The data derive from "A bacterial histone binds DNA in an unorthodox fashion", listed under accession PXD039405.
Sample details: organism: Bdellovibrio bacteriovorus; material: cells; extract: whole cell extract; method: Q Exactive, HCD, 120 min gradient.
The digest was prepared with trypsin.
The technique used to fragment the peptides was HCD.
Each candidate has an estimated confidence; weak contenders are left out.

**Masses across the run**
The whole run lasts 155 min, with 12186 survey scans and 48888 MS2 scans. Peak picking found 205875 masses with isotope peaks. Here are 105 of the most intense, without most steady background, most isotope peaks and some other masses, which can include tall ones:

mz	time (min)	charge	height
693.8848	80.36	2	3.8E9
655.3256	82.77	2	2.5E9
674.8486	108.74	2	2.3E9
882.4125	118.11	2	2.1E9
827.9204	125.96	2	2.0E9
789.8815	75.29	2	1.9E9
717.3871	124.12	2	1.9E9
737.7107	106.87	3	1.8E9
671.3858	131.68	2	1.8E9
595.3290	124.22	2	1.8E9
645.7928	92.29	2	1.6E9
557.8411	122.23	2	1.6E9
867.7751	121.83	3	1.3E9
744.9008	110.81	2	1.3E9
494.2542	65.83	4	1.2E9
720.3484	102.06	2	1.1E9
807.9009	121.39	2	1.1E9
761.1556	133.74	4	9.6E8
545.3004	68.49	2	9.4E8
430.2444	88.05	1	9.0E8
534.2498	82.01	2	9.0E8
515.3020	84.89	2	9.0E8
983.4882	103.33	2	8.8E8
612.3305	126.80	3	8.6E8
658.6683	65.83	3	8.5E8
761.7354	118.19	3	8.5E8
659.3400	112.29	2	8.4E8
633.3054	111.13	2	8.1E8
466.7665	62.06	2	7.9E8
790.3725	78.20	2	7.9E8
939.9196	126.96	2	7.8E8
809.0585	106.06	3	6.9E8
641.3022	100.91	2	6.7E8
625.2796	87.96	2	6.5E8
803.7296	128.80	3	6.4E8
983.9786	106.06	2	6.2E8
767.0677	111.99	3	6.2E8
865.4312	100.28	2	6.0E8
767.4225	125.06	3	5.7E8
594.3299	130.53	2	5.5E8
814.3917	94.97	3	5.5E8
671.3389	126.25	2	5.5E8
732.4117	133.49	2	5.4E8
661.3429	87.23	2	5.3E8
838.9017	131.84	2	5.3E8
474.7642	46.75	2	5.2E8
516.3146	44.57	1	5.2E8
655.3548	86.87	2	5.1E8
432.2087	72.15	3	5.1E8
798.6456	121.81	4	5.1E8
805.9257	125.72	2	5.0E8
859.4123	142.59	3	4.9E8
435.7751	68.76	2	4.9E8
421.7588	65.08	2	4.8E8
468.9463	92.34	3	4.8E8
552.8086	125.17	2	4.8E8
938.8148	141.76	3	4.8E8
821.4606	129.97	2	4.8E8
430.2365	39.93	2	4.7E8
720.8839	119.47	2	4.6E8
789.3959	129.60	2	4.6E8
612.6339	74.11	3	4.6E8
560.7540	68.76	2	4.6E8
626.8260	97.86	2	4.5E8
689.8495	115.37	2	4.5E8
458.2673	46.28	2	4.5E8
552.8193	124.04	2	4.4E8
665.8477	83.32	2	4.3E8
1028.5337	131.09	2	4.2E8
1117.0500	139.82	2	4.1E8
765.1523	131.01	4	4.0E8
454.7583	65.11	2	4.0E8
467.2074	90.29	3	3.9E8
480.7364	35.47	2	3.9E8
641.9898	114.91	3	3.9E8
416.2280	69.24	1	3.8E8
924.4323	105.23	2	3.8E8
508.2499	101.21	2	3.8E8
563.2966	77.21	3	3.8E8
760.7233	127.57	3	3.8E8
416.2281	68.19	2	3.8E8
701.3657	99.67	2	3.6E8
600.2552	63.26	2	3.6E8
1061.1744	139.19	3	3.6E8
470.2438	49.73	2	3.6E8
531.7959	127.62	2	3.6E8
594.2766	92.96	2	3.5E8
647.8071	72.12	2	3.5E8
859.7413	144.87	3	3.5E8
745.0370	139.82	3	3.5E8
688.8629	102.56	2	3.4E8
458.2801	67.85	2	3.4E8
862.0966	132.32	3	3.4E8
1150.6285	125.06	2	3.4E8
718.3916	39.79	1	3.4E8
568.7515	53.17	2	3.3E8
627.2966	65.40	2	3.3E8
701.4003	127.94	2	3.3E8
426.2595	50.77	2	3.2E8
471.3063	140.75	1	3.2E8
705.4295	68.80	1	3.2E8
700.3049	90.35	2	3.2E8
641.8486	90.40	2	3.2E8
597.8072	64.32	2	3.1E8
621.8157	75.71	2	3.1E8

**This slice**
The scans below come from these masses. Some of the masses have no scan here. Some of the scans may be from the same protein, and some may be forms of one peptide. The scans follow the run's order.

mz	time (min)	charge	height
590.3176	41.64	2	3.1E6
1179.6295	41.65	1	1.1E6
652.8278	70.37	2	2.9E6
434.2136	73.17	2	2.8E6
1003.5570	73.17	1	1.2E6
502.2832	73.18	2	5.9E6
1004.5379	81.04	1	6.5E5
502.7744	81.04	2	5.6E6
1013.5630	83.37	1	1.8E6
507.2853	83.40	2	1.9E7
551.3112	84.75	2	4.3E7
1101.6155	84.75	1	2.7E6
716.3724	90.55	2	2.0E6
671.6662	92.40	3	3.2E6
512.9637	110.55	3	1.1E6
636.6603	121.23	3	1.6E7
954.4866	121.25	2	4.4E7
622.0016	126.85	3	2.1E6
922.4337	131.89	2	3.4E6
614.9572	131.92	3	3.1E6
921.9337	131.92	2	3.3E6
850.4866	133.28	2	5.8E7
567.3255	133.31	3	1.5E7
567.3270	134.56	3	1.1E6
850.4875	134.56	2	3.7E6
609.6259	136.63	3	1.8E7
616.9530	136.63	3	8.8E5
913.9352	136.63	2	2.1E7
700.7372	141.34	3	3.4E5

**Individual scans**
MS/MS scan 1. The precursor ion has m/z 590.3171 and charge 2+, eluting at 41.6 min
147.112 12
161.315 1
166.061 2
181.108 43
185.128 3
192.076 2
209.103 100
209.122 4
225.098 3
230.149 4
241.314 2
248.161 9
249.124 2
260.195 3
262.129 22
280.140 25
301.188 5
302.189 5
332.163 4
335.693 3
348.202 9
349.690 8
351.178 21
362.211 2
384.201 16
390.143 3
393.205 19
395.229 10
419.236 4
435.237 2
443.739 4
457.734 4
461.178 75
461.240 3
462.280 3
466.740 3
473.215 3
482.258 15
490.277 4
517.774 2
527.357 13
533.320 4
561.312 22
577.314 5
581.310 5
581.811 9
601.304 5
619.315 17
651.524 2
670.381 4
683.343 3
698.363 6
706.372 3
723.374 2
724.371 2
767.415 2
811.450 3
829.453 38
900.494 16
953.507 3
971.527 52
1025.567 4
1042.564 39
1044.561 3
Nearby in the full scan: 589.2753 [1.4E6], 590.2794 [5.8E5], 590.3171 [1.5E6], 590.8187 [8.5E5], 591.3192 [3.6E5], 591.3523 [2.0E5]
Peptide: HAAAPLHSFTK
Confidence: very high, 99%
Source protein: Thiol:disulfide interchange protein dsbA (dsbA, Q6MLA8)
Interpreted peaks: 147.112 -> y1, 181.108 -> a2, 209.103 -> b2, 225.098 -> int(HS), 230.149 -> y2-H2O, 248.161 -> y2, 249.124 -> int(FT), 262.129 -> b3-H2O, 280.140 -> b3, 348.202 -> int(PLH), 349.690 -> b7++, 351.178 -> b4, 384.201 -> b8-H2O++, 393.205 -> b8++, 395.229 -> y3, 419.236 -> int(APLH), 435.237 -> int(PLHS), 457.734 -> b9-H2O++, 466.740 -> b9++, 473.215 -> int(HSFT), 482.258 -> y4, 533.320 -> a6, 561.312 -> b6, 581.310 -> precursor-H2O++, 601.304 -> y5-H2O, 619.315 -> y5, 670.381 -> a7, 698.363 -> b7, 811.450 -> y7-H2O, 829.453 -> y7, 900.494 -> y8, 953.507 -> y9-H2O, 971.527 -> y9, 1042.564 -> y10

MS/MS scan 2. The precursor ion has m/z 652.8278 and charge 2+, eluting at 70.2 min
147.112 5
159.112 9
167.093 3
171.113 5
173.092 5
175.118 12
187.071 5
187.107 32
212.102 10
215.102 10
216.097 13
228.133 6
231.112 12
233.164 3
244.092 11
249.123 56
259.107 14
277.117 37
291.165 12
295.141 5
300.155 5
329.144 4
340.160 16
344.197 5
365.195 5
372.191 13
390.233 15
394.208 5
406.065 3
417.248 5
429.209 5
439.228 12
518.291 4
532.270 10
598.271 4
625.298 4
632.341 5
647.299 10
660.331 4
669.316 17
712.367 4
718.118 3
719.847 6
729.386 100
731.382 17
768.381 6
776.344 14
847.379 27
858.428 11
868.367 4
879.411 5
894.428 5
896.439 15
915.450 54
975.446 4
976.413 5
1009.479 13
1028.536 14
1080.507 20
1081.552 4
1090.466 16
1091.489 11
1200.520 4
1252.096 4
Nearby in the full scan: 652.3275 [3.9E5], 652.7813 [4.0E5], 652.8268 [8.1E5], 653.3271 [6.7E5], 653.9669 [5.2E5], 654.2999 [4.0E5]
Peptide: EFIGEPNQVGSK
Confidence: very high, 99%
Source protein: Polyketide cyclase (Bd3674, Q6MH82)
Interpreted peaks: 147.112 -> y1, 171.113 -> int(IG), 187.071 -> int(GE), 212.102 -> int(PN), 228.133 -> int(QV), 249.123 -> a2, 259.107 -> b2-H2O, 277.117 -> b2, 291.165 -> y3, 300.155 -> int(IGE), 340.160 -> int(PNQ), 365.195 -> y7++, 372.191 -> b3-H2O, 390.233 -> y4, 429.209 -> b4-H2O, 439.228 -> int(PNQV), 518.291 -> y5, 729.386 -> y7, 858.428 -> y8, 915.450 -> y9, 1028.536 -> y10

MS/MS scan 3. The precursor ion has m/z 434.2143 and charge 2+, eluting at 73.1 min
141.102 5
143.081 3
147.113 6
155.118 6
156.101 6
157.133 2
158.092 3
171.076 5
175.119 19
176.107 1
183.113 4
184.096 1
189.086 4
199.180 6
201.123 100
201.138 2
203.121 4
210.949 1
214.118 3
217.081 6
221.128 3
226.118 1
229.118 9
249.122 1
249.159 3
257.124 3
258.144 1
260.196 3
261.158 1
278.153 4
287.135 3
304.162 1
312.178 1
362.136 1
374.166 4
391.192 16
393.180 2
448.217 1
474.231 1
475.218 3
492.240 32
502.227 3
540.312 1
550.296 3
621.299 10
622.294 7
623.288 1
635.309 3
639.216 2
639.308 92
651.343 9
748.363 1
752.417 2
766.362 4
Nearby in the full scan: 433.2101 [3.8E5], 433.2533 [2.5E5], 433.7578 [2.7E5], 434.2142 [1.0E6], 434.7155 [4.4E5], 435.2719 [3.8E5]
Peptide: DIFTSER
Confidence: very high, 99%
Source protein: Thiol:disulfide interchange protein dsbA (dsbA, Q6MLA8)
Interpreted peaks: 158.092 -> y1-NH3, 171.076 -> int(TS-H2O), 175.119 -> y1, 189.086 -> int(TS), 201.123 -> a2, 217.081 -> int(SE), 221.128 -> int(FT-CO), 229.118 -> b2, 249.122 -> int(FT), 261.158 -> int(IF), 287.135 -> y2-NH3, 304.162 -> y2, 374.166 -> y3-NH3, 391.192 -> y3, 474.231 -> y4-H2O, 475.218 -> y4-NH3, 492.240 -> y4, 621.299 -> y5-H2O, 639.308 -> y5

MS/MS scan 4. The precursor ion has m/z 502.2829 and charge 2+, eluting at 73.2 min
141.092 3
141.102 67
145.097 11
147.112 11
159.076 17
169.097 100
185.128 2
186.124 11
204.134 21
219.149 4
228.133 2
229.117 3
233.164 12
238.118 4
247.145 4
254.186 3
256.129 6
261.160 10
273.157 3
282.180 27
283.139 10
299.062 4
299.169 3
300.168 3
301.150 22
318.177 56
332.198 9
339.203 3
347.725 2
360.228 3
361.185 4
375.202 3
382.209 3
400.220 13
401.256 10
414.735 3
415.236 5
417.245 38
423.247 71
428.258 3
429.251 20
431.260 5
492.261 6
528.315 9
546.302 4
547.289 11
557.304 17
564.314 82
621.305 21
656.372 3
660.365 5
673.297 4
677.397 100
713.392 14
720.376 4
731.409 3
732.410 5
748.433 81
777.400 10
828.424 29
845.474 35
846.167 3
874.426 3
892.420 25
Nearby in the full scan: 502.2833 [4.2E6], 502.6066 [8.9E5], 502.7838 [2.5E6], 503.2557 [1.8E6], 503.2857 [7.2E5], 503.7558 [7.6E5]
Peptide: GTPAIFVNGK
Confidence: very high, 99%
Source protein: Thiol:disulfide interchange protein dsbA (dsbA, Q6MLA8)
Interpreted peaks: 141.102 -> int(PA-CO), 147.112 -> y1, 159.076 -> b2, 169.097 -> int(PA), 185.128 -> int(AI), 186.124 -> y2-H2O, 204.134 -> y2, 219.149 -> int(FV-CO), 228.133 -> a3, 233.164 -> int(IF-CO), 238.118 -> b3-H2O, 247.145 -> int(FV), 256.129 -> b3, 261.160 -> int(IF), 282.180 -> int(PAI), 300.168 -> y3-H2O, 301.150 -> y3-NH3, 318.177 -> y3, 332.198 -> int(AIF), 339.203 -> y6++, 360.228 -> int(IFV), 361.185 -> int(FVN), 400.220 -> y4-NH3, 414.735 -> y8-NH3++, 417.245 -> y4, 423.247 -> y8++, 429.251 -> int(PAIF), 528.315 -> int(PAIFV), 547.289 -> y5-NH3, 564.314 -> y5, 660.365 -> y6-NH3, 677.397 -> y6, 731.409 -> y7-NH3, 748.433 -> y7

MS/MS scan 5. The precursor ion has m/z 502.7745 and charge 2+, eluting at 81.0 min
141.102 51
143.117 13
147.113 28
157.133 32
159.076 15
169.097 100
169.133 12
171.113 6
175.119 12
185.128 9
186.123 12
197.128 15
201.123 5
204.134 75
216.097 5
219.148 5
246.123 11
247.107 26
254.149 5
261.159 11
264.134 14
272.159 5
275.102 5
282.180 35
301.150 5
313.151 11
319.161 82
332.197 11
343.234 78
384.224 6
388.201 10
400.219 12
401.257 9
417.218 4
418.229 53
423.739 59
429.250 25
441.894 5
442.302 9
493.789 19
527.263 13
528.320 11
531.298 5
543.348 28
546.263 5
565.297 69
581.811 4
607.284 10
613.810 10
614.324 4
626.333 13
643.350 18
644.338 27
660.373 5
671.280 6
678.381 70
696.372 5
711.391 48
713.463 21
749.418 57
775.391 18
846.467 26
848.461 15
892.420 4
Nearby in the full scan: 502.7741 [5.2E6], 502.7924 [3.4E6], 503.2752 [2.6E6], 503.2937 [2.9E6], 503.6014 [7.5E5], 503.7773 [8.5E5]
Relative to scan 4, this peptide measures about 0.98 Da heavier. Recurring here: that scan's b2, y1 and y2. Moved by the same mass: scan 4's y3 to 319.161, y4 to 418.229, y5 to 565.297, y6 to 678.381, y7 to 749.418.
Peptide: GTPAIFVN[+0.9840]GK
Confidence: very high, 99%
Source protein: Thiol:disulfide interchange protein dsbA (dsbA, Q6MLA8)
Interpreted peaks: 147.113 -> y1, 159.076 -> b2, 186.123 -> y2-H2O, 204.134 -> y2, 282.180 -> int(PAI), 301.150 -> y3-H2O, 319.161 -> y3, 332.197 -> int(AIF), 400.219 -> y4-H2O, 418.229 -> y4, 423.739 -> y8++, 429.250 -> int(PAIF), 528.320 -> int(PAIFV), 565.297 -> y5, 678.381 -> y6, 749.418 -> y7, 846.467 -> y8

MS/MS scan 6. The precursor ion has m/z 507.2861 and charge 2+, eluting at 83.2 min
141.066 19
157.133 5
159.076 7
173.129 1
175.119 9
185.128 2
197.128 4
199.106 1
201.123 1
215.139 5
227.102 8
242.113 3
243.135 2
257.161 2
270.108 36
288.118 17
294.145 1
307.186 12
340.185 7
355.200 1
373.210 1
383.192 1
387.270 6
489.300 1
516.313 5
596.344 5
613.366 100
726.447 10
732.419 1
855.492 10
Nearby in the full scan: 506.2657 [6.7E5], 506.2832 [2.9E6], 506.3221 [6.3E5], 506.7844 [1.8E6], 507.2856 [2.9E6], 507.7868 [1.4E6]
Peptide: GTEIPEIVR
Confidence: very high, 99%
Source protein: Thiol:disulfide interchange protein dsbA (dsbA, Q6MLA8)
Interpreted peaks: 141.066 -> b2-H2O, 159.076 -> b2, 175.119 -> y1, 199.106 -> int(PE-CO), 215.139 -> int(EI-CO), 227.102 -> int(PE), 243.135 -> int(EI), 257.161 -> y2-NH3, 270.108 -> b3-H2O, 288.118 -> b3, 307.186 -> y5++, 340.185 -> int(EIP), 383.192 -> b4-H2O, 387.270 -> y3, 516.313 -> y4, 596.344 -> y5-NH3, 613.366 -> y5, 726.447 -> y6, 855.492 -> y7

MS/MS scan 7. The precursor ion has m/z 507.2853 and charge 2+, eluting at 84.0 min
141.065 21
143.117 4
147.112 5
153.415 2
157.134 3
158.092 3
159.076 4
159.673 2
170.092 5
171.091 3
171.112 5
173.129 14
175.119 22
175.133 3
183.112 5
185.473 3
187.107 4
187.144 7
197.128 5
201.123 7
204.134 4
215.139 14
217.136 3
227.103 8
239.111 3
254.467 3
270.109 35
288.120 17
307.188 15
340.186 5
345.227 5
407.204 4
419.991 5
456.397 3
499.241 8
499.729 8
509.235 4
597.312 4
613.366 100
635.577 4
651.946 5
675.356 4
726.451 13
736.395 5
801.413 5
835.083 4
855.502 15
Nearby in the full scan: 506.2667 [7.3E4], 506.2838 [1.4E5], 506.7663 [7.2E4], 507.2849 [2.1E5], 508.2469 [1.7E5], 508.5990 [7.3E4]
Same precursor as scan 6. Recurring here: scan 6's b2, b3, y1, y5, y5++ and y6.
Peptide: GTEIPEIVR
Confidence: very high, 98%
Source protein: Thiol:disulfide interchange protein dsbA (dsbA, Q6MLA8)
Interpreted peaks: 141.065 -> b2-H2O, 158.092 -> y1-NH3, 159.076 -> b2, 175.119 -> y1, 227.103 -> int(PE), 270.109 -> b3-H2O, 288.120 -> b3, 307.188 -> y5++, 340.186 -> int(EIP), 613.366 -> y5, 726.451 -> y6

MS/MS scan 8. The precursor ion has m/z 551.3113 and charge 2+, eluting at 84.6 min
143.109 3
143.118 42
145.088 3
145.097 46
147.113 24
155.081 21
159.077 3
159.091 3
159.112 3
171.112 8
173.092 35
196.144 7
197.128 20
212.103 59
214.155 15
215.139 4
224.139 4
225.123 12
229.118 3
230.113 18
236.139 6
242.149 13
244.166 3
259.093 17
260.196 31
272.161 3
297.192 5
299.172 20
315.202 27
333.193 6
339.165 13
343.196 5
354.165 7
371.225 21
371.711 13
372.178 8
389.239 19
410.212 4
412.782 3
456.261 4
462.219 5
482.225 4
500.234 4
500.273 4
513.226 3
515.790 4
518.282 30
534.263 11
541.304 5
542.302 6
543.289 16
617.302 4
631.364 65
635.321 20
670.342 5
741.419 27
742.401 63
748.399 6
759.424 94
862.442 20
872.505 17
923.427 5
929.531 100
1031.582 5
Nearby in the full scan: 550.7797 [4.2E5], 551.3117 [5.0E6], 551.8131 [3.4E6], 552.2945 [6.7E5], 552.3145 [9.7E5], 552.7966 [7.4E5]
Peptide: ATGIQLEELK
Confidence: very high, 99%
Source protein: Thiol:disulfide interchange protein dsbA (dsbA, Q6MLA8)
Interpreted peaks: 143.118 -> int(GI-CO), 145.097 -> a2, 147.113 -> y1, 155.081 -> b2-H2O, 159.077 -> int(TG), 171.112 -> int(GI), 173.092 -> b2, 212.103 -> b3-H2O, 214.155 -> int(IQ-CO), 230.113 -> b3, 242.149 -> int(IQ), 259.093 -> int(EE), 260.196 -> y2, 272.161 -> int(TGI), 299.172 -> int(GIQ), 315.202 -> a4, 343.196 -> b4, 354.165 -> int(LEE-H2O), 371.225 -> y3-H2O, 372.178 -> int(LEE), 389.239 -> y3, 456.261 -> y8-H2O++, 500.234 -> int(QLEE), 500.273 -> y4-H2O, 515.790 -> y9++, 518.282 -> y4, 542.302 -> precursor-H2O++, 631.364 -> y5, 741.419 -> y6-H2O, 742.401 -> y6-NH3, 759.424 -> y6, 872.505 -> y7, 929.531 -> y8

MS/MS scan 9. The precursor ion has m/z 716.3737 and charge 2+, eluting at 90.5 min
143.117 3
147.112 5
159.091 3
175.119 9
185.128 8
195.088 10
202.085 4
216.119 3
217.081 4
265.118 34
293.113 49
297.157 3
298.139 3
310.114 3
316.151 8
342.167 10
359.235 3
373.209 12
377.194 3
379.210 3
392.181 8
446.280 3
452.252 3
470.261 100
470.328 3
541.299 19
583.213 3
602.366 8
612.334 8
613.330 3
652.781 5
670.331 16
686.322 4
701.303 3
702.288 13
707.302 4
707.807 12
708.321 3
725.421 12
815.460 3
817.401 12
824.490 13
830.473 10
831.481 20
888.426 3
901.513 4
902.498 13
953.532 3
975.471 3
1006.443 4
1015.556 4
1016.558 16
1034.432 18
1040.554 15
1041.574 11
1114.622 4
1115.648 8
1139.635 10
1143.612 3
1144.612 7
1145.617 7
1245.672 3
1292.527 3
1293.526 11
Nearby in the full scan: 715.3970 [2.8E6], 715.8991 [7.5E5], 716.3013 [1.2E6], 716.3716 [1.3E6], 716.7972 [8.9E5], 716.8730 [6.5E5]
Peptide: YEVSEVIAAPPEK
Confidence: very high, 99%
Source protein: Polyketide cyclase (Bd3674, Q6MH82)
Interpreted peaks: 147.112 -> y1, 185.128 -> int(IA), 217.081 -> int(SE), 265.118 -> a2, 293.113 -> b2, 298.139 -> int(EVS-H2O), 316.151 -> int(EVS), 373.209 -> y3, 392.181 -> b3, 452.252 -> y4-H2O, 470.261 -> y4, 541.299 -> y5, 612.334 -> y6, 725.421 -> y7, 824.490 -> y8, 953.532 -> y9, 1040.554 -> y10, 1139.635 -> y11

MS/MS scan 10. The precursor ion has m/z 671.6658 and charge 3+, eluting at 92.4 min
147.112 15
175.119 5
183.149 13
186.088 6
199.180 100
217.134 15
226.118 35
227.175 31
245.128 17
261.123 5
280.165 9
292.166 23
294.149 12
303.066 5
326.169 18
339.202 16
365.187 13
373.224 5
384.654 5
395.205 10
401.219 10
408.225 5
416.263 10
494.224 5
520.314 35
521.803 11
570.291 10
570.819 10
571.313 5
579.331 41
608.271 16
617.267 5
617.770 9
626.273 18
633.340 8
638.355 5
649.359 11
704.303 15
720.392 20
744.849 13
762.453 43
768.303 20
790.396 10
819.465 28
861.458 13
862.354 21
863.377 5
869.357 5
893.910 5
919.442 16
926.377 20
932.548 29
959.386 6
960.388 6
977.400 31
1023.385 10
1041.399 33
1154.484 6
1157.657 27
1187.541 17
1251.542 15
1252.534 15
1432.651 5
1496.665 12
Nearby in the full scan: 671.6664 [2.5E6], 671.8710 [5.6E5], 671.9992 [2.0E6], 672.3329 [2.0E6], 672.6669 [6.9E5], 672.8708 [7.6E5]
Peptide: LIYKPFPLDGTC[+57.0215]NEAM[+15.9949]K
Confidence: very high, 99%
Source protein: Thiol:disulfide interchange protein dsbA (dsbA, Q6MLA8)
Interpreted peaks: 147.112 -> y1, 199.180 -> a2, 227.175 -> b2, 294.149 -> y2, 326.169 -> int(PLD), 365.187 -> y3, 373.224 -> b6-NH3++, 384.654 -> y6++, 494.224 -> y4, 570.291 -> int(PFPLD), 608.271 -> y5, 617.267 -> y11-H2O++, 626.273 -> y11++, 704.303 -> y6-CH4SO, 762.453 -> b6, 768.303 -> y6, 869.357 -> y7, 893.910 -> y15++, 926.377 -> y8, 977.400 -> y9-CH4SO, 1023.385 -> y9-H2O, 1041.399 -> y9, 1154.484 -> y10, 1187.541 -> y11-CH4SO, 1251.542 -> y11

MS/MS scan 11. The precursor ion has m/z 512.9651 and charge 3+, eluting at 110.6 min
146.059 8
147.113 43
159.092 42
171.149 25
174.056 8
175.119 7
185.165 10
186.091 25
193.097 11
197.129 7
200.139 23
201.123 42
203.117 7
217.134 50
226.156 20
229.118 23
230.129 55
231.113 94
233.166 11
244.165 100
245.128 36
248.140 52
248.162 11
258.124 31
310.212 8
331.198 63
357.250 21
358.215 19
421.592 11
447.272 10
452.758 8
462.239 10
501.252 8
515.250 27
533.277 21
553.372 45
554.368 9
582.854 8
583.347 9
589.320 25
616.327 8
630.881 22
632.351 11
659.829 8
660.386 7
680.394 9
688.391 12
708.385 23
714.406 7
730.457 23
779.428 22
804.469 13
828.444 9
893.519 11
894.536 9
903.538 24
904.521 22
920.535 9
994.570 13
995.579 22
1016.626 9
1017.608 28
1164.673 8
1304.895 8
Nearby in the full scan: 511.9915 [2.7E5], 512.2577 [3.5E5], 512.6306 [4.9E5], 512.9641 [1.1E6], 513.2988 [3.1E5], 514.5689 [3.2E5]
Peptide: QFPFLVNHPVLPK picked at isotope +1
Confidence: very high, 99%
Source protein: Uncharacterized protein (Bd0012, Q6MRR0)
Interpreted peaks: 147.113 -> y1, 226.156 -> y2-H2O, 244.165 -> y2, 248.140 -> a2, 258.124 -> b2-H2O, 310.212 -> int(PVL), 357.250 -> y3, 358.215 -> int(PFL), 447.272 -> int(HPVL), 553.372 -> y5, 630.881 -> y11++, 708.385 -> int(PFLVNH), 714.406 -> b6-H2O, 804.469 -> y7, 828.444 -> b7-H2O, 903.538 -> y8, 1016.626 -> y9

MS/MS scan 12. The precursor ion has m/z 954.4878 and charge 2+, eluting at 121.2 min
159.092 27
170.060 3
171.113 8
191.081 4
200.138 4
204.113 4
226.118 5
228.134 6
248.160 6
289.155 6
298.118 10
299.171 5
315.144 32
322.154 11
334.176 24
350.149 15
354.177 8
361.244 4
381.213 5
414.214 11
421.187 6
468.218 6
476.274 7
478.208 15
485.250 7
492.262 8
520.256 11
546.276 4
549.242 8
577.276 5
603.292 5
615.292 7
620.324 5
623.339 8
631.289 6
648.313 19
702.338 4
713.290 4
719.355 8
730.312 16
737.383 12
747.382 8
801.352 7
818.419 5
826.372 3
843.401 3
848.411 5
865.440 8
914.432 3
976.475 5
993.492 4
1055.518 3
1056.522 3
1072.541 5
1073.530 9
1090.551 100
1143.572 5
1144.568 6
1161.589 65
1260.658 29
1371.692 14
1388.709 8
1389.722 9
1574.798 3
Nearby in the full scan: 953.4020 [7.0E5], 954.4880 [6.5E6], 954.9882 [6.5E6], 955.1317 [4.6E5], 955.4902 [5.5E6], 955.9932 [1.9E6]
Peptide: VAYWQVAPQQNFDLTK
Confidence: very high, 99%
Source protein: Thiol:disulfide interchange protein dsbA (dsbA, Q6MLA8)
Interpreted peaks: 159.092 -> imm(W), 171.113 -> b2, 200.138 -> int(QV-CO), 226.118 -> int(PQ), 228.134 -> int(QV), 248.160 -> y2, 299.171 -> int(QVA), 315.144 -> int(WQ), 322.154 -> int(YW-CO), 334.176 -> b3, 350.149 -> int(YW), 354.177 -> int(PQQ), 361.244 -> y3, 414.214 -> int(WQV), 421.187 -> int(AYW), 468.218 -> int(PQQN), 476.274 -> y4, 478.208 -> int(YWQ), 485.250 -> int(WQVA), 492.262 -> a4, 520.256 -> b4, 549.242 -> int(AYWQ), 577.276 -> int(YWQV), 615.292 -> int(PQQNF), 623.339 -> y5, 631.289 -> b5-NH3, 648.313 -> b5, 730.312 -> int(PQQNFD), 737.383 -> y6, 747.382 -> b6, 818.419 -> b7, 848.411 -> y7-NH3, 865.440 -> y7, 976.475 -> y8-NH3, 993.492 -> y8, 1072.541 -> y9-H2O, 1073.530 -> y9-NH3, 1090.551 -> y9, 1143.572 -> y10-H2O, 1144.568 -> y10-NH3, 1161.589 -> y10, 1260.658 -> y11, 1371.692 -> y12-NH3, 1388.709 -> y12, 1389.722 -> y12 isotope, 1574.798 -> y13

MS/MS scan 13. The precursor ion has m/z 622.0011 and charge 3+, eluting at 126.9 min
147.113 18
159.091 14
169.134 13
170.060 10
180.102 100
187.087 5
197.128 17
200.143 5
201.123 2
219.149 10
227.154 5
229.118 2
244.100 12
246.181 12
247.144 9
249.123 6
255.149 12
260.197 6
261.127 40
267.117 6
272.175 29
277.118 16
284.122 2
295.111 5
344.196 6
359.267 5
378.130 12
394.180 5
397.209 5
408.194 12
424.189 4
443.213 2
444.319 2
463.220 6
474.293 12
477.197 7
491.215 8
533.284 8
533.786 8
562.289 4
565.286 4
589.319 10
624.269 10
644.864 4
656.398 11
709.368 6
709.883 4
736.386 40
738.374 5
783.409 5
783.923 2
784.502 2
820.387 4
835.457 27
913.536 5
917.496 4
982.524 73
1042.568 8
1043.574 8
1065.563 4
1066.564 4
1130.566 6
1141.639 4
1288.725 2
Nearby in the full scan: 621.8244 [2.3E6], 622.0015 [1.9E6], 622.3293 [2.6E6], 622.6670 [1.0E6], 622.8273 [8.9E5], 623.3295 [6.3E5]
Peptide: WIFEFVEEKPDAIIK
Confidence: high, 90%
Source protein: Uncharacterized protein (Bd0012, Q6MRR0)
Interpreted peaks: 147.113 -> y1, 159.091 -> imm(W), 260.197 -> y2, 272.175 -> a2, 444.319 -> y4, 644.864 -> y11++, 656.398 -> y6, 784.502 -> y7, 913.536 -> y8, 1042.568 -> y9, 1043.574 -> y9 isotope, 1141.639 -> y10, 1288.725 -> y11
Apparently also in the isolation window: LM[+15.9949]FVFDDIVK (2+), giving 246.181 -> y2, 261.127 -> b2, 359.267 -> y3, 408.194 -> b3, 474.293 -> y4, 589.319 -> y5, 736.386 -> y6, 835.457 -> y7, 982.524 -> y8

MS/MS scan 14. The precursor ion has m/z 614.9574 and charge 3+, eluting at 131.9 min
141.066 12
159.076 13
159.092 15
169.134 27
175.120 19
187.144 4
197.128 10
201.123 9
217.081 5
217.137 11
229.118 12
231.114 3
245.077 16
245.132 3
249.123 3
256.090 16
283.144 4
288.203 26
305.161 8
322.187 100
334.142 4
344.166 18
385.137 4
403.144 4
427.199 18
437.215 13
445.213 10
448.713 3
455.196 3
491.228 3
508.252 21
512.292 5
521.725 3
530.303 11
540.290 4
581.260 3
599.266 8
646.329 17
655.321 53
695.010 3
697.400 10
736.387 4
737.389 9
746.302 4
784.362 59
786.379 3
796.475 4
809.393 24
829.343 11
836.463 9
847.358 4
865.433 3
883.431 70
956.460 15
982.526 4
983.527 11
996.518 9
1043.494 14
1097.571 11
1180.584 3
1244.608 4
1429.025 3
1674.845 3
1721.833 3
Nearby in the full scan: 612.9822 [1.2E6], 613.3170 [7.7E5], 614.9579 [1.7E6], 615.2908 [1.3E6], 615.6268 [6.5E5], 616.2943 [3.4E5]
Peptide: GTDEPVM[+15.9949]TIVEFADFR
Confidence: very high, 99%
Source protein: Thiol:disulfide interchange protein dsbA (dsbA, Q6MLA8)
Interpreted peaks: 141.066 -> b2-H2O, 159.076 -> b2, 169.134 -> int(PV-CO), 175.120 -> y1, 197.128 -> int(PV), 201.123 -> int(VE-CO), 217.081 -> int(TD), 229.118 -> int(VE), 245.077 -> int(DE), 256.090 -> b3-H2O, 305.161 -> y2-NH3, 322.187 -> y2, 334.142 -> int(FAD), 344.166 -> int(PVM[+15.9949]), 385.137 -> b4-H2O, 403.144 -> b4, 437.215 -> y3, 445.213 -> int(PVM[+15.9949]T), 491.228 -> y4-NH3, 508.252 -> y4, 581.260 -> b6-H2O, 599.266 -> b6, 655.321 -> y5, 746.302 -> b7, 784.362 -> y6, 829.343 -> b8-H2O, 847.358 -> b8, 883.431 -> y7, 996.518 -> y8, 1097.571 -> y9, 1244.608 -> y10, 1721.833 -> y15-CH4SO
Apparently also in the isolation window: WSFYGWDLR (2+), giving 288.203 -> y2, 646.329 -> y5, 809.393 -> y6, 956.460 -> y7, 1043.494 -> y8

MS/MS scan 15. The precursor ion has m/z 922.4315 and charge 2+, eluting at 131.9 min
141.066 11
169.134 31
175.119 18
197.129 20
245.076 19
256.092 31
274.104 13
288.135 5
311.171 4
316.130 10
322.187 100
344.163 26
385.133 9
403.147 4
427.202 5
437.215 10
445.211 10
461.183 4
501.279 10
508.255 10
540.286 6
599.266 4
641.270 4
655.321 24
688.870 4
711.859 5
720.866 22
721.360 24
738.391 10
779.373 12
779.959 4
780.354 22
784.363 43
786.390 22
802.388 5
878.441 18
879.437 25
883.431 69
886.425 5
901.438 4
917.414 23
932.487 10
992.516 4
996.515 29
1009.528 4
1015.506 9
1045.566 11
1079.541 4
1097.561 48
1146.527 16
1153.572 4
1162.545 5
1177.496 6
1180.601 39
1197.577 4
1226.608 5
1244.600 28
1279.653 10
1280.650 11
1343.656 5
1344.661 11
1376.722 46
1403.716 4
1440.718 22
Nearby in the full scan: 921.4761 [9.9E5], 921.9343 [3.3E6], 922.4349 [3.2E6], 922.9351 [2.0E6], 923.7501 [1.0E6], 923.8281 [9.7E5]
Peptide: GTDEPVM[+15.9949]TIVEFADFR picked at isotope +1
Confidence: very high, 99%
Source protein: Thiol:disulfide interchange protein dsbA (dsbA, Q6MLA8)
Interpreted peaks: 141.066 -> b2-H2O, 169.134 -> int(PV-CO), 175.119 -> y1, 197.129 -> int(PV), 245.076 -> int(DE), 256.092 -> b3-H2O, 274.104 -> b3, 322.187 -> y2, 344.163 -> int(PVM[+15.9949]), 385.133 -> b4-H2O, 403.147 -> b4, 437.215 -> y3, 445.211 -> int(PVM[+15.9949]T), 508.255 -> y4, 540.286 -> y9-H2O++, 599.266 -> b6, 655.321 -> y5, 711.859 -> y12-H2O++, 720.866 -> y12++, 784.363 -> y6, 883.431 -> y7, 996.515 -> y8, 1097.561 -> y9, 1180.601 -> y10-CH4SO, 1244.600 -> y10, 1343.656 -> y11, 1344.661 -> y11 isotope, 1376.722 -> y12-CH4SO, 1440.718 -> y12

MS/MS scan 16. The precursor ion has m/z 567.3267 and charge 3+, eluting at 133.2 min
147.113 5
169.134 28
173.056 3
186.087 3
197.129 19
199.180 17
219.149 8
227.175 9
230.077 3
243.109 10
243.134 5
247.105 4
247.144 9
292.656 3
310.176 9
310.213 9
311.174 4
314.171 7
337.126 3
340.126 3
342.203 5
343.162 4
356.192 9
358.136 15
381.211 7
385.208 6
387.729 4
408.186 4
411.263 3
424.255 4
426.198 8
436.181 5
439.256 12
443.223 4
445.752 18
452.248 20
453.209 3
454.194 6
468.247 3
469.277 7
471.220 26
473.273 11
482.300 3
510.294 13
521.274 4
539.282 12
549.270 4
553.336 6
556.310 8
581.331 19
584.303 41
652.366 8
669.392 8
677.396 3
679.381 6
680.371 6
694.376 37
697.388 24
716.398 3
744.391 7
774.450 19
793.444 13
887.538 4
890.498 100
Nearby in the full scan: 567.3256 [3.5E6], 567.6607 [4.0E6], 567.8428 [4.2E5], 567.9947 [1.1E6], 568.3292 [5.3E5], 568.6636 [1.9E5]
Peptide: LLDGGQLIPVLEAAYK
Confidence: very high, 99%
Source protein: Thiol:disulfide interchange protein dsbA (dsbA, Q6MLA8)
Interpreted peaks: 147.113 -> y1, 169.134 -> int(PV-CO), 173.056 -> int(DG), 186.087 -> int(GQ), 197.129 -> int(PV), 199.180 -> a2, 227.175 -> b2, 230.077 -> int(DGG), 243.109 -> int(GGQ), 243.134 -> int(LE), 310.176 -> y2, 310.213 -> int(IPV), 314.171 -> int(LEA), 342.203 -> b3, 343.162 -> int(LDGG), 356.192 -> int(GGQL), 358.136 -> int(DGGQ), 381.211 -> y3, 385.208 -> int(LEAA), 439.256 -> int(PVLE), 445.752 -> y8++, 452.248 -> y4, 510.294 -> int(PVLEA), 556.310 -> a6, 581.331 -> int(PVLEAA), 584.303 -> b6, 669.392 -> a7, 679.381 -> b7-H2O, 694.376 -> y6, 697.388 -> b7, 793.444 -> y7, 890.498 -> y8

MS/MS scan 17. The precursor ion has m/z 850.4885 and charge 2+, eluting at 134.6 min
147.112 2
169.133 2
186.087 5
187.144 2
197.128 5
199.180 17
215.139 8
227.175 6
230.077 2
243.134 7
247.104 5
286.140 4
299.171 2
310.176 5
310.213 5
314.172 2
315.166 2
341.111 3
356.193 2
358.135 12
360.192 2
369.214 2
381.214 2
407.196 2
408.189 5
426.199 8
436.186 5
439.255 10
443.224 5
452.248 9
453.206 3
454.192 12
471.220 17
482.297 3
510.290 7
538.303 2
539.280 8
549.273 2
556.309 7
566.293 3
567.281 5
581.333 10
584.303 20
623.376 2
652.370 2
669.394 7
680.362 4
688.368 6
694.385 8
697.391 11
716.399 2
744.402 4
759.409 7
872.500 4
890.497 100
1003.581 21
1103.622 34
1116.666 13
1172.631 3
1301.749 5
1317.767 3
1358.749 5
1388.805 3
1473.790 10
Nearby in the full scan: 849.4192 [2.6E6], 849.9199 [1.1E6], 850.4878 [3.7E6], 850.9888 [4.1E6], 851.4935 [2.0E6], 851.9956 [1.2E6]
Same neutral mass as scan 16, in a different charge state. Recurring here: scan 16's b6, b7, y1, y2, y3, y4, y6 and y8.
Peptide: LLDGGQLIPVLEAAYK
Confidence: very high, 99%
Source protein: Thiol:disulfide interchange protein dsbA (dsbA, Q6MLA8)
Interpreted peaks: 147.112 -> y1, 169.133 -> int(PV-CO), 186.087 -> int(GQ), 197.128 -> int(PV), 199.180 -> a2, 215.139 -> int(LE-CO), 227.175 -> b2, 230.077 -> int(DGG), 243.134 -> int(LE), 286.140 -> int(LDG), 299.171 -> int(GQL), 310.176 -> y2, 310.213 -> int(IPV), 314.172 -> int(LEA), 356.193 -> int(GGQL), 358.135 -> int(DGGQ), 381.214 -> y3, 439.255 -> int(PVLE), 452.248 -> y4, 510.290 -> int(PVLEA), 556.309 -> a6, 566.293 -> b6-H2O, 567.281 -> b6-NH3, 581.333 -> int(PVLEAA), 584.303 -> b6, 669.394 -> a7, 680.362 -> b7-NH3, 694.385 -> y6, 697.391 -> b7, 890.497 -> y8, 1003.581 -> y9, 1116.666 -> y10, 1301.749 -> y12, 1358.749 -> y13, 1473.790 -> y14

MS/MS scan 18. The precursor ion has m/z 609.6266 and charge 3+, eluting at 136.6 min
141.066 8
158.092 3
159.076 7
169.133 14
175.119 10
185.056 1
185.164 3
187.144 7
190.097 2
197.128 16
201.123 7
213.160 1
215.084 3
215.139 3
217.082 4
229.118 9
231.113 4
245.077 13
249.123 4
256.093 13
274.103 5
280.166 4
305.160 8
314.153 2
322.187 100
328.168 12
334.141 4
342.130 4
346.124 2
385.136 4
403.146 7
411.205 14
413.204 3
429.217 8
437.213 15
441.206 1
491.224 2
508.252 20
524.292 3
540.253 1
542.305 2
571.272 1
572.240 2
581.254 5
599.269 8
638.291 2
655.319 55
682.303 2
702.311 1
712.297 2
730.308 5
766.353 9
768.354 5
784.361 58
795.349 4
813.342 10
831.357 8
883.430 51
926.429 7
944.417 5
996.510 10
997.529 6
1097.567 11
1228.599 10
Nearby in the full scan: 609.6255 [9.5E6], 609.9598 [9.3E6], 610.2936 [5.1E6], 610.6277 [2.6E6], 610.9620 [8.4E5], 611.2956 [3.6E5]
Relative to scan 14, this peptide measures about 15.99 Da lighter. Recurring here: scan 14's y2, y3, y4, y5, y6, y7, y8 and y9. Shifted by that mass: scan 14's b7 to 730.308, b8 to 831.357, y10 to 1228.599.
Peptide: GTDEPVMTIVEFADFR
Confidence: very high, 99%
Source protein: Thiol:disulfide interchange protein dsbA (dsbA, Q6MLA8)
Interpreted peaks: 141.066 -> b2-H2O, 158.092 -> y1-NH3, 159.076 -> b2, 169.133 -> int(PV-CO), 175.119 -> y1, 185.164 -> int(IV-CO), 187.144 -> int(TI-CO), 197.128 -> int(PV), 201.123 -> int(VE-CO), 213.160 -> int(IV), 215.139 -> int(TI), 217.082 -> int(TD), 229.118 -> int(VE), 245.077 -> int(DE), 256.093 -> b3-H2O, 274.103 -> b3, 305.160 -> y2-NH3, 322.187 -> y2, 328.168 -> y5++, 334.141 -> int(FAD), 342.130 -> int(DEP), 346.124 -> int(TDE), 385.136 -> b4-H2O, 403.146 -> b4, 429.217 -> int(PVMT), 437.213 -> y3, 491.224 -> y4-NH3, 508.252 -> y4, 571.272 -> a6, 581.254 -> b6-H2O, 599.269 -> b6, 638.291 -> y5-NH3, 655.319 -> y5, 702.311 -> a7, 712.297 -> b7-H2O, 730.308 -> b7, 766.353 -> y6-H2O, 784.361 -> y6, 813.342 -> b8-H2O, 831.357 -> b8, 883.430 -> y7, 926.429 -> b9-H2O, 996.510 -> y8, 1097.567 -> y9, 1228.599 -> y10

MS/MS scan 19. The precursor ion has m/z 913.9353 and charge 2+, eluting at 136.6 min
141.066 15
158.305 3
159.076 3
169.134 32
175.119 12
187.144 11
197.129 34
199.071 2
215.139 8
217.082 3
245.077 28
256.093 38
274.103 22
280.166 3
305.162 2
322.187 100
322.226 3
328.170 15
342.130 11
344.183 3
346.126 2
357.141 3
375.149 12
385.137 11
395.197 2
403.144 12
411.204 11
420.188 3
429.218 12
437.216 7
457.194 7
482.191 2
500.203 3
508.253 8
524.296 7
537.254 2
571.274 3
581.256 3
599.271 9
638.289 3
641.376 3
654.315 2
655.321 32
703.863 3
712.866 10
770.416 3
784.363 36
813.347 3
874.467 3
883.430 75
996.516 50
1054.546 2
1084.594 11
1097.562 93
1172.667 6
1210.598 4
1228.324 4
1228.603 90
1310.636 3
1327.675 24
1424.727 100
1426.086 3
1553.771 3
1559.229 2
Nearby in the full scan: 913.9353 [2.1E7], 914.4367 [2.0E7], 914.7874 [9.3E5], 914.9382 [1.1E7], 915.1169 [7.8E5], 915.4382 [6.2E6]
The same neutral mass as scan 18, at another charge and at about the same time. Recurring here: that scan's y3, y4, y5, y6, y7, y8, y9 and y10.
Peptide: GTDEPVMTIVEFADFR
Confidence: very high, 99%
Source protein: Thiol:disulfide interchange protein dsbA (dsbA, Q6MLA8)
Interpreted peaks: 141.066 -> b2-H2O, 159.076 -> b2, 169.134 -> int(PV-CO), 175.119 -> y1, 187.144 -> int(TI-CO), 197.129 -> int(PV), 199.071 -> int(TD-H2O), 215.139 -> int(TI), 217.082 -> int(TD), 245.077 -> int(DE), 256.093 -> b3-H2O, 274.103 -> b3, 305.162 -> y2-NH3, 322.187 -> y2, 328.170 -> int(PVM), 342.130 -> int(DEP), 346.126 -> int(TDE), 375.149 -> a4, 385.137 -> b4-H2O, 403.144 -> b4, 420.188 -> y3-NH3, 429.218 -> int(PVMT), 437.216 -> y3, 482.191 -> b5-H2O, 500.203 -> b5, 508.253 -> y4, 571.274 -> a6, 581.256 -> b6-H2O, 599.271 -> b6, 638.289 -> y5-NH3, 655.321 -> y5, 703.863 -> y12-H2O++, 712.866 -> y12++, 784.363 -> y6, 813.347 -> b8-H2O, 883.430 -> y7, 996.516 -> y8, 1097.562 -> y9, 1210.598 -> y10-H2O, 1228.603 -> y10, 1310.636 -> y11-NH3, 1327.675 -> y11, 1424.727 -> y12, 1553.771 -> y13

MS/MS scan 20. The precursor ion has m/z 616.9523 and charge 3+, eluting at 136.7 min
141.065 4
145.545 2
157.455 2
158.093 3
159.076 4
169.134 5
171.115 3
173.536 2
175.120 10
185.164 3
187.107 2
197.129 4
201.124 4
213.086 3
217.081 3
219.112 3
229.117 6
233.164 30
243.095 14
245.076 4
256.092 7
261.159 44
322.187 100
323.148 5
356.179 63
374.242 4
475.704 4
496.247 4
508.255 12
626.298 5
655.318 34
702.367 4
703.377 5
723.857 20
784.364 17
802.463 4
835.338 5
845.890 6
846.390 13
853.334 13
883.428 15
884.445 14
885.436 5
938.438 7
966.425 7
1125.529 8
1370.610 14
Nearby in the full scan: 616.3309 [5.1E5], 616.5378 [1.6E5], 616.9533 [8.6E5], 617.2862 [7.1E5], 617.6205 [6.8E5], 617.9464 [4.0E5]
Relative to scan 18, this peptide measures about 21.98 Da heavier. Shared peaks include that scan's b2, y1, y2, y4, y5, y6 and y7. Moved by the same mass: scan 18's b8 to 853.334.
Peptide: GTDEPVMTIVEFADFR plus a sodium ion in place of a proton (+21.982 Da), site not determined
Confidence: high, 90%
Source protein: Thiol:disulfide interchange protein dsbA (dsbA, Q6MLA8)
Interpreted peaks: 141.065 -> b2-H2O, 158.093 -> y1-NH3, 159.076 -> b2, 169.134 -> int(PV-CO), 175.120 -> y1, 197.129 -> int(PV), 201.124 -> int(VE-CO), 219.112 -> y3++, 229.117 -> int(VE), 322.187 -> y2, 508.255 -> y4, 655.318 -> y5, 784.364 -> y6, 835.338 -> b8-H2O, 845.890 -> y14++, 846.390 -> y14++ isotope, 853.334 -> b8, 883.428 -> y7, 966.425 -> b9

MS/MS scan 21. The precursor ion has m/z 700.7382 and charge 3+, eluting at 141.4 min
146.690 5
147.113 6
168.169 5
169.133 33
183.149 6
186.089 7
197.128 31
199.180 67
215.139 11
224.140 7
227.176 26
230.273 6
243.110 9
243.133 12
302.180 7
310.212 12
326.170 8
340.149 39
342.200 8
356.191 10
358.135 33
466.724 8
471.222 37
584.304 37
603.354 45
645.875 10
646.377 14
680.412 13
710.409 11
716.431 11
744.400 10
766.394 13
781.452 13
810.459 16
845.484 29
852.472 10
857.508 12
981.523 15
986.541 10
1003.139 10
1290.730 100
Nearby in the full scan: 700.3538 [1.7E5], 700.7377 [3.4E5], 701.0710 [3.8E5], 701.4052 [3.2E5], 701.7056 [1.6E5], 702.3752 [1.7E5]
Compared with scan 17, this peptide measures about 400.23 Da heavier. Recurring here: scan 17's b2, b6 and y1. Shifted by that mass: scan 17's y2 to 710.409 (y5 here), y3 to 781.452 (y6 here), y4 to 852.472 (y7 here), y8 to 1290.730 (y11 here).
Peptide: LLDGGQLIPVLEAAYK[+58.0055]TLK
Confidence: moderate, 70%
Source protein: Thiol:disulfide interchange protein dsbA (dsbA, Q6MLA8), if the peptide is right
Interpreted peaks: 147.113 -> y1, 169.133 -> int(PV-CO), 186.089 -> int(GQ), 197.128 -> int(PV), 199.180 -> a2, 215.139 -> int(TL), 227.176 -> b2, 243.110 -> int(GGQ), 243.133 -> int(LE), 310.212 -> int(IPV), 342.200 -> b3, 356.191 -> int(GGQL), 358.135 -> int(DGGQ), 584.304 -> b6, 645.875 -> y11++, 646.377 -> y11++ isotope, 710.409 -> y5, 781.452 -> y6, 810.459 -> b8, 852.472 -> y7, 981.523 -> y8, 1290.730 -> y11

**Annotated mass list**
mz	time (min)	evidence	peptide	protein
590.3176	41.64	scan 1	HAAAPLHSFTK	dsbA
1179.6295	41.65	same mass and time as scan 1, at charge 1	HAAAPLHSFTK	dsbA
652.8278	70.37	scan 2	EFIGEPNQVGSK	Polyketide cyclase (Q6MH82)
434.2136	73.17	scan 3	DIFTSER	dsbA
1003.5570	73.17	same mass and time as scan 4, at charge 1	GTPAIFVNGK	dsbA
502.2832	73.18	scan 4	GTPAIFVNGK	dsbA
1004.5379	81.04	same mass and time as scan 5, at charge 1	GTPAIFVN[+0.9840]GK	dsbA
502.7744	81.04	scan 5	GTPAIFVN[+0.9840]GK	dsbA
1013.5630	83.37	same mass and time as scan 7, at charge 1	GTEIPEIVR	dsbA
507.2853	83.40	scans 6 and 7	GTEIPEIVR	dsbA
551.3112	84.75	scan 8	ATGIQLEELK	dsbA
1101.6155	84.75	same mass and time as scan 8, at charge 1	ATGIQLEELK	dsbA
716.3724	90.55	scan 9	YEVSEVIAAPPEK	Polyketide cyclase (Q6MH82)
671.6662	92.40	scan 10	LIYKPFPLDGTC[+57.0215]NEAM[+15.9949]K	dsbA
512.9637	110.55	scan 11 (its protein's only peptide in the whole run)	QFPFLVNHPVLPK picked at isotope +1	Uncharacterized protein (Q6MRR0) (rests on one peptide)
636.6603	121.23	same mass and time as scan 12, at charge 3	VAYWQVAPQQNFDLTK	dsbA
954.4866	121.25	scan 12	VAYWQVAPQQNFDLTK	dsbA
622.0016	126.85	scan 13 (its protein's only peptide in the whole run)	WIFEFVEEKPDAIIK	Uncharacterized protein (Q6MRR0) (rests on one peptide)
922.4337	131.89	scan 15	GTDEPVM[+15.9949]TIVEFADFR picked at isotope +1	dsbA
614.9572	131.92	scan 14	GTDEPVM[+15.9949]TIVEFADFR	dsbA
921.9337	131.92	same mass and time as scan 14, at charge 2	GTDEPVM[+15.9949]TIVEFADFR	dsbA
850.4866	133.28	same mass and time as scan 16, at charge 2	LLDGGQLIPVLEAAYK	dsbA
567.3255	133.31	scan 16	LLDGGQLIPVLEAAYK	dsbA
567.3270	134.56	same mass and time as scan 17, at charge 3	LLDGGQLIPVLEAAYK	dsbA
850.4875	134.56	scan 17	LLDGGQLIPVLEAAYK	dsbA
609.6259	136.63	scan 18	GTDEPVMTIVEFADFR	dsbA
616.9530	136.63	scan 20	GTDEPVMTIVEFADFR, carrying a sodium ion in place of a proton (+21.982 Da) at an undetermined site	dsbA
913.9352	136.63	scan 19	GTDEPVMTIVEFADFR	dsbA
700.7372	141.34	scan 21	LLDGGQLIPVLEAAYK[+58.0055]TLK (uncertain)	dsbA, if the peptide is right

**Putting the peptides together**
- Scans 1, 3, 4, 5, 6, 7, 8, 10, 12, 14, 15, 16, 17, 18, 19 and 20: 9 peptides of Thiol:disulfide interchange protein dsbA (dsbA, Q6MLA8). These scans cover residues 164-170, 207-222, 229-244, 250-260, 267-283, 338-347, 352-360 and 373-398 of its 402 residues. Scan 21 may belong here too.
- Scans 2 and 9: 2 peptides of Polyketide cyclase (Bd3674, Q6MH82). These scans cover residues 29-41 and 68-79 of its 176 residues.
- Scans 11 and 13: 2 peptides of Uncharacterized protein (Bd0012, Q6MRR0). These scans cover residues 8-22 and 77-89 of its 162 residues.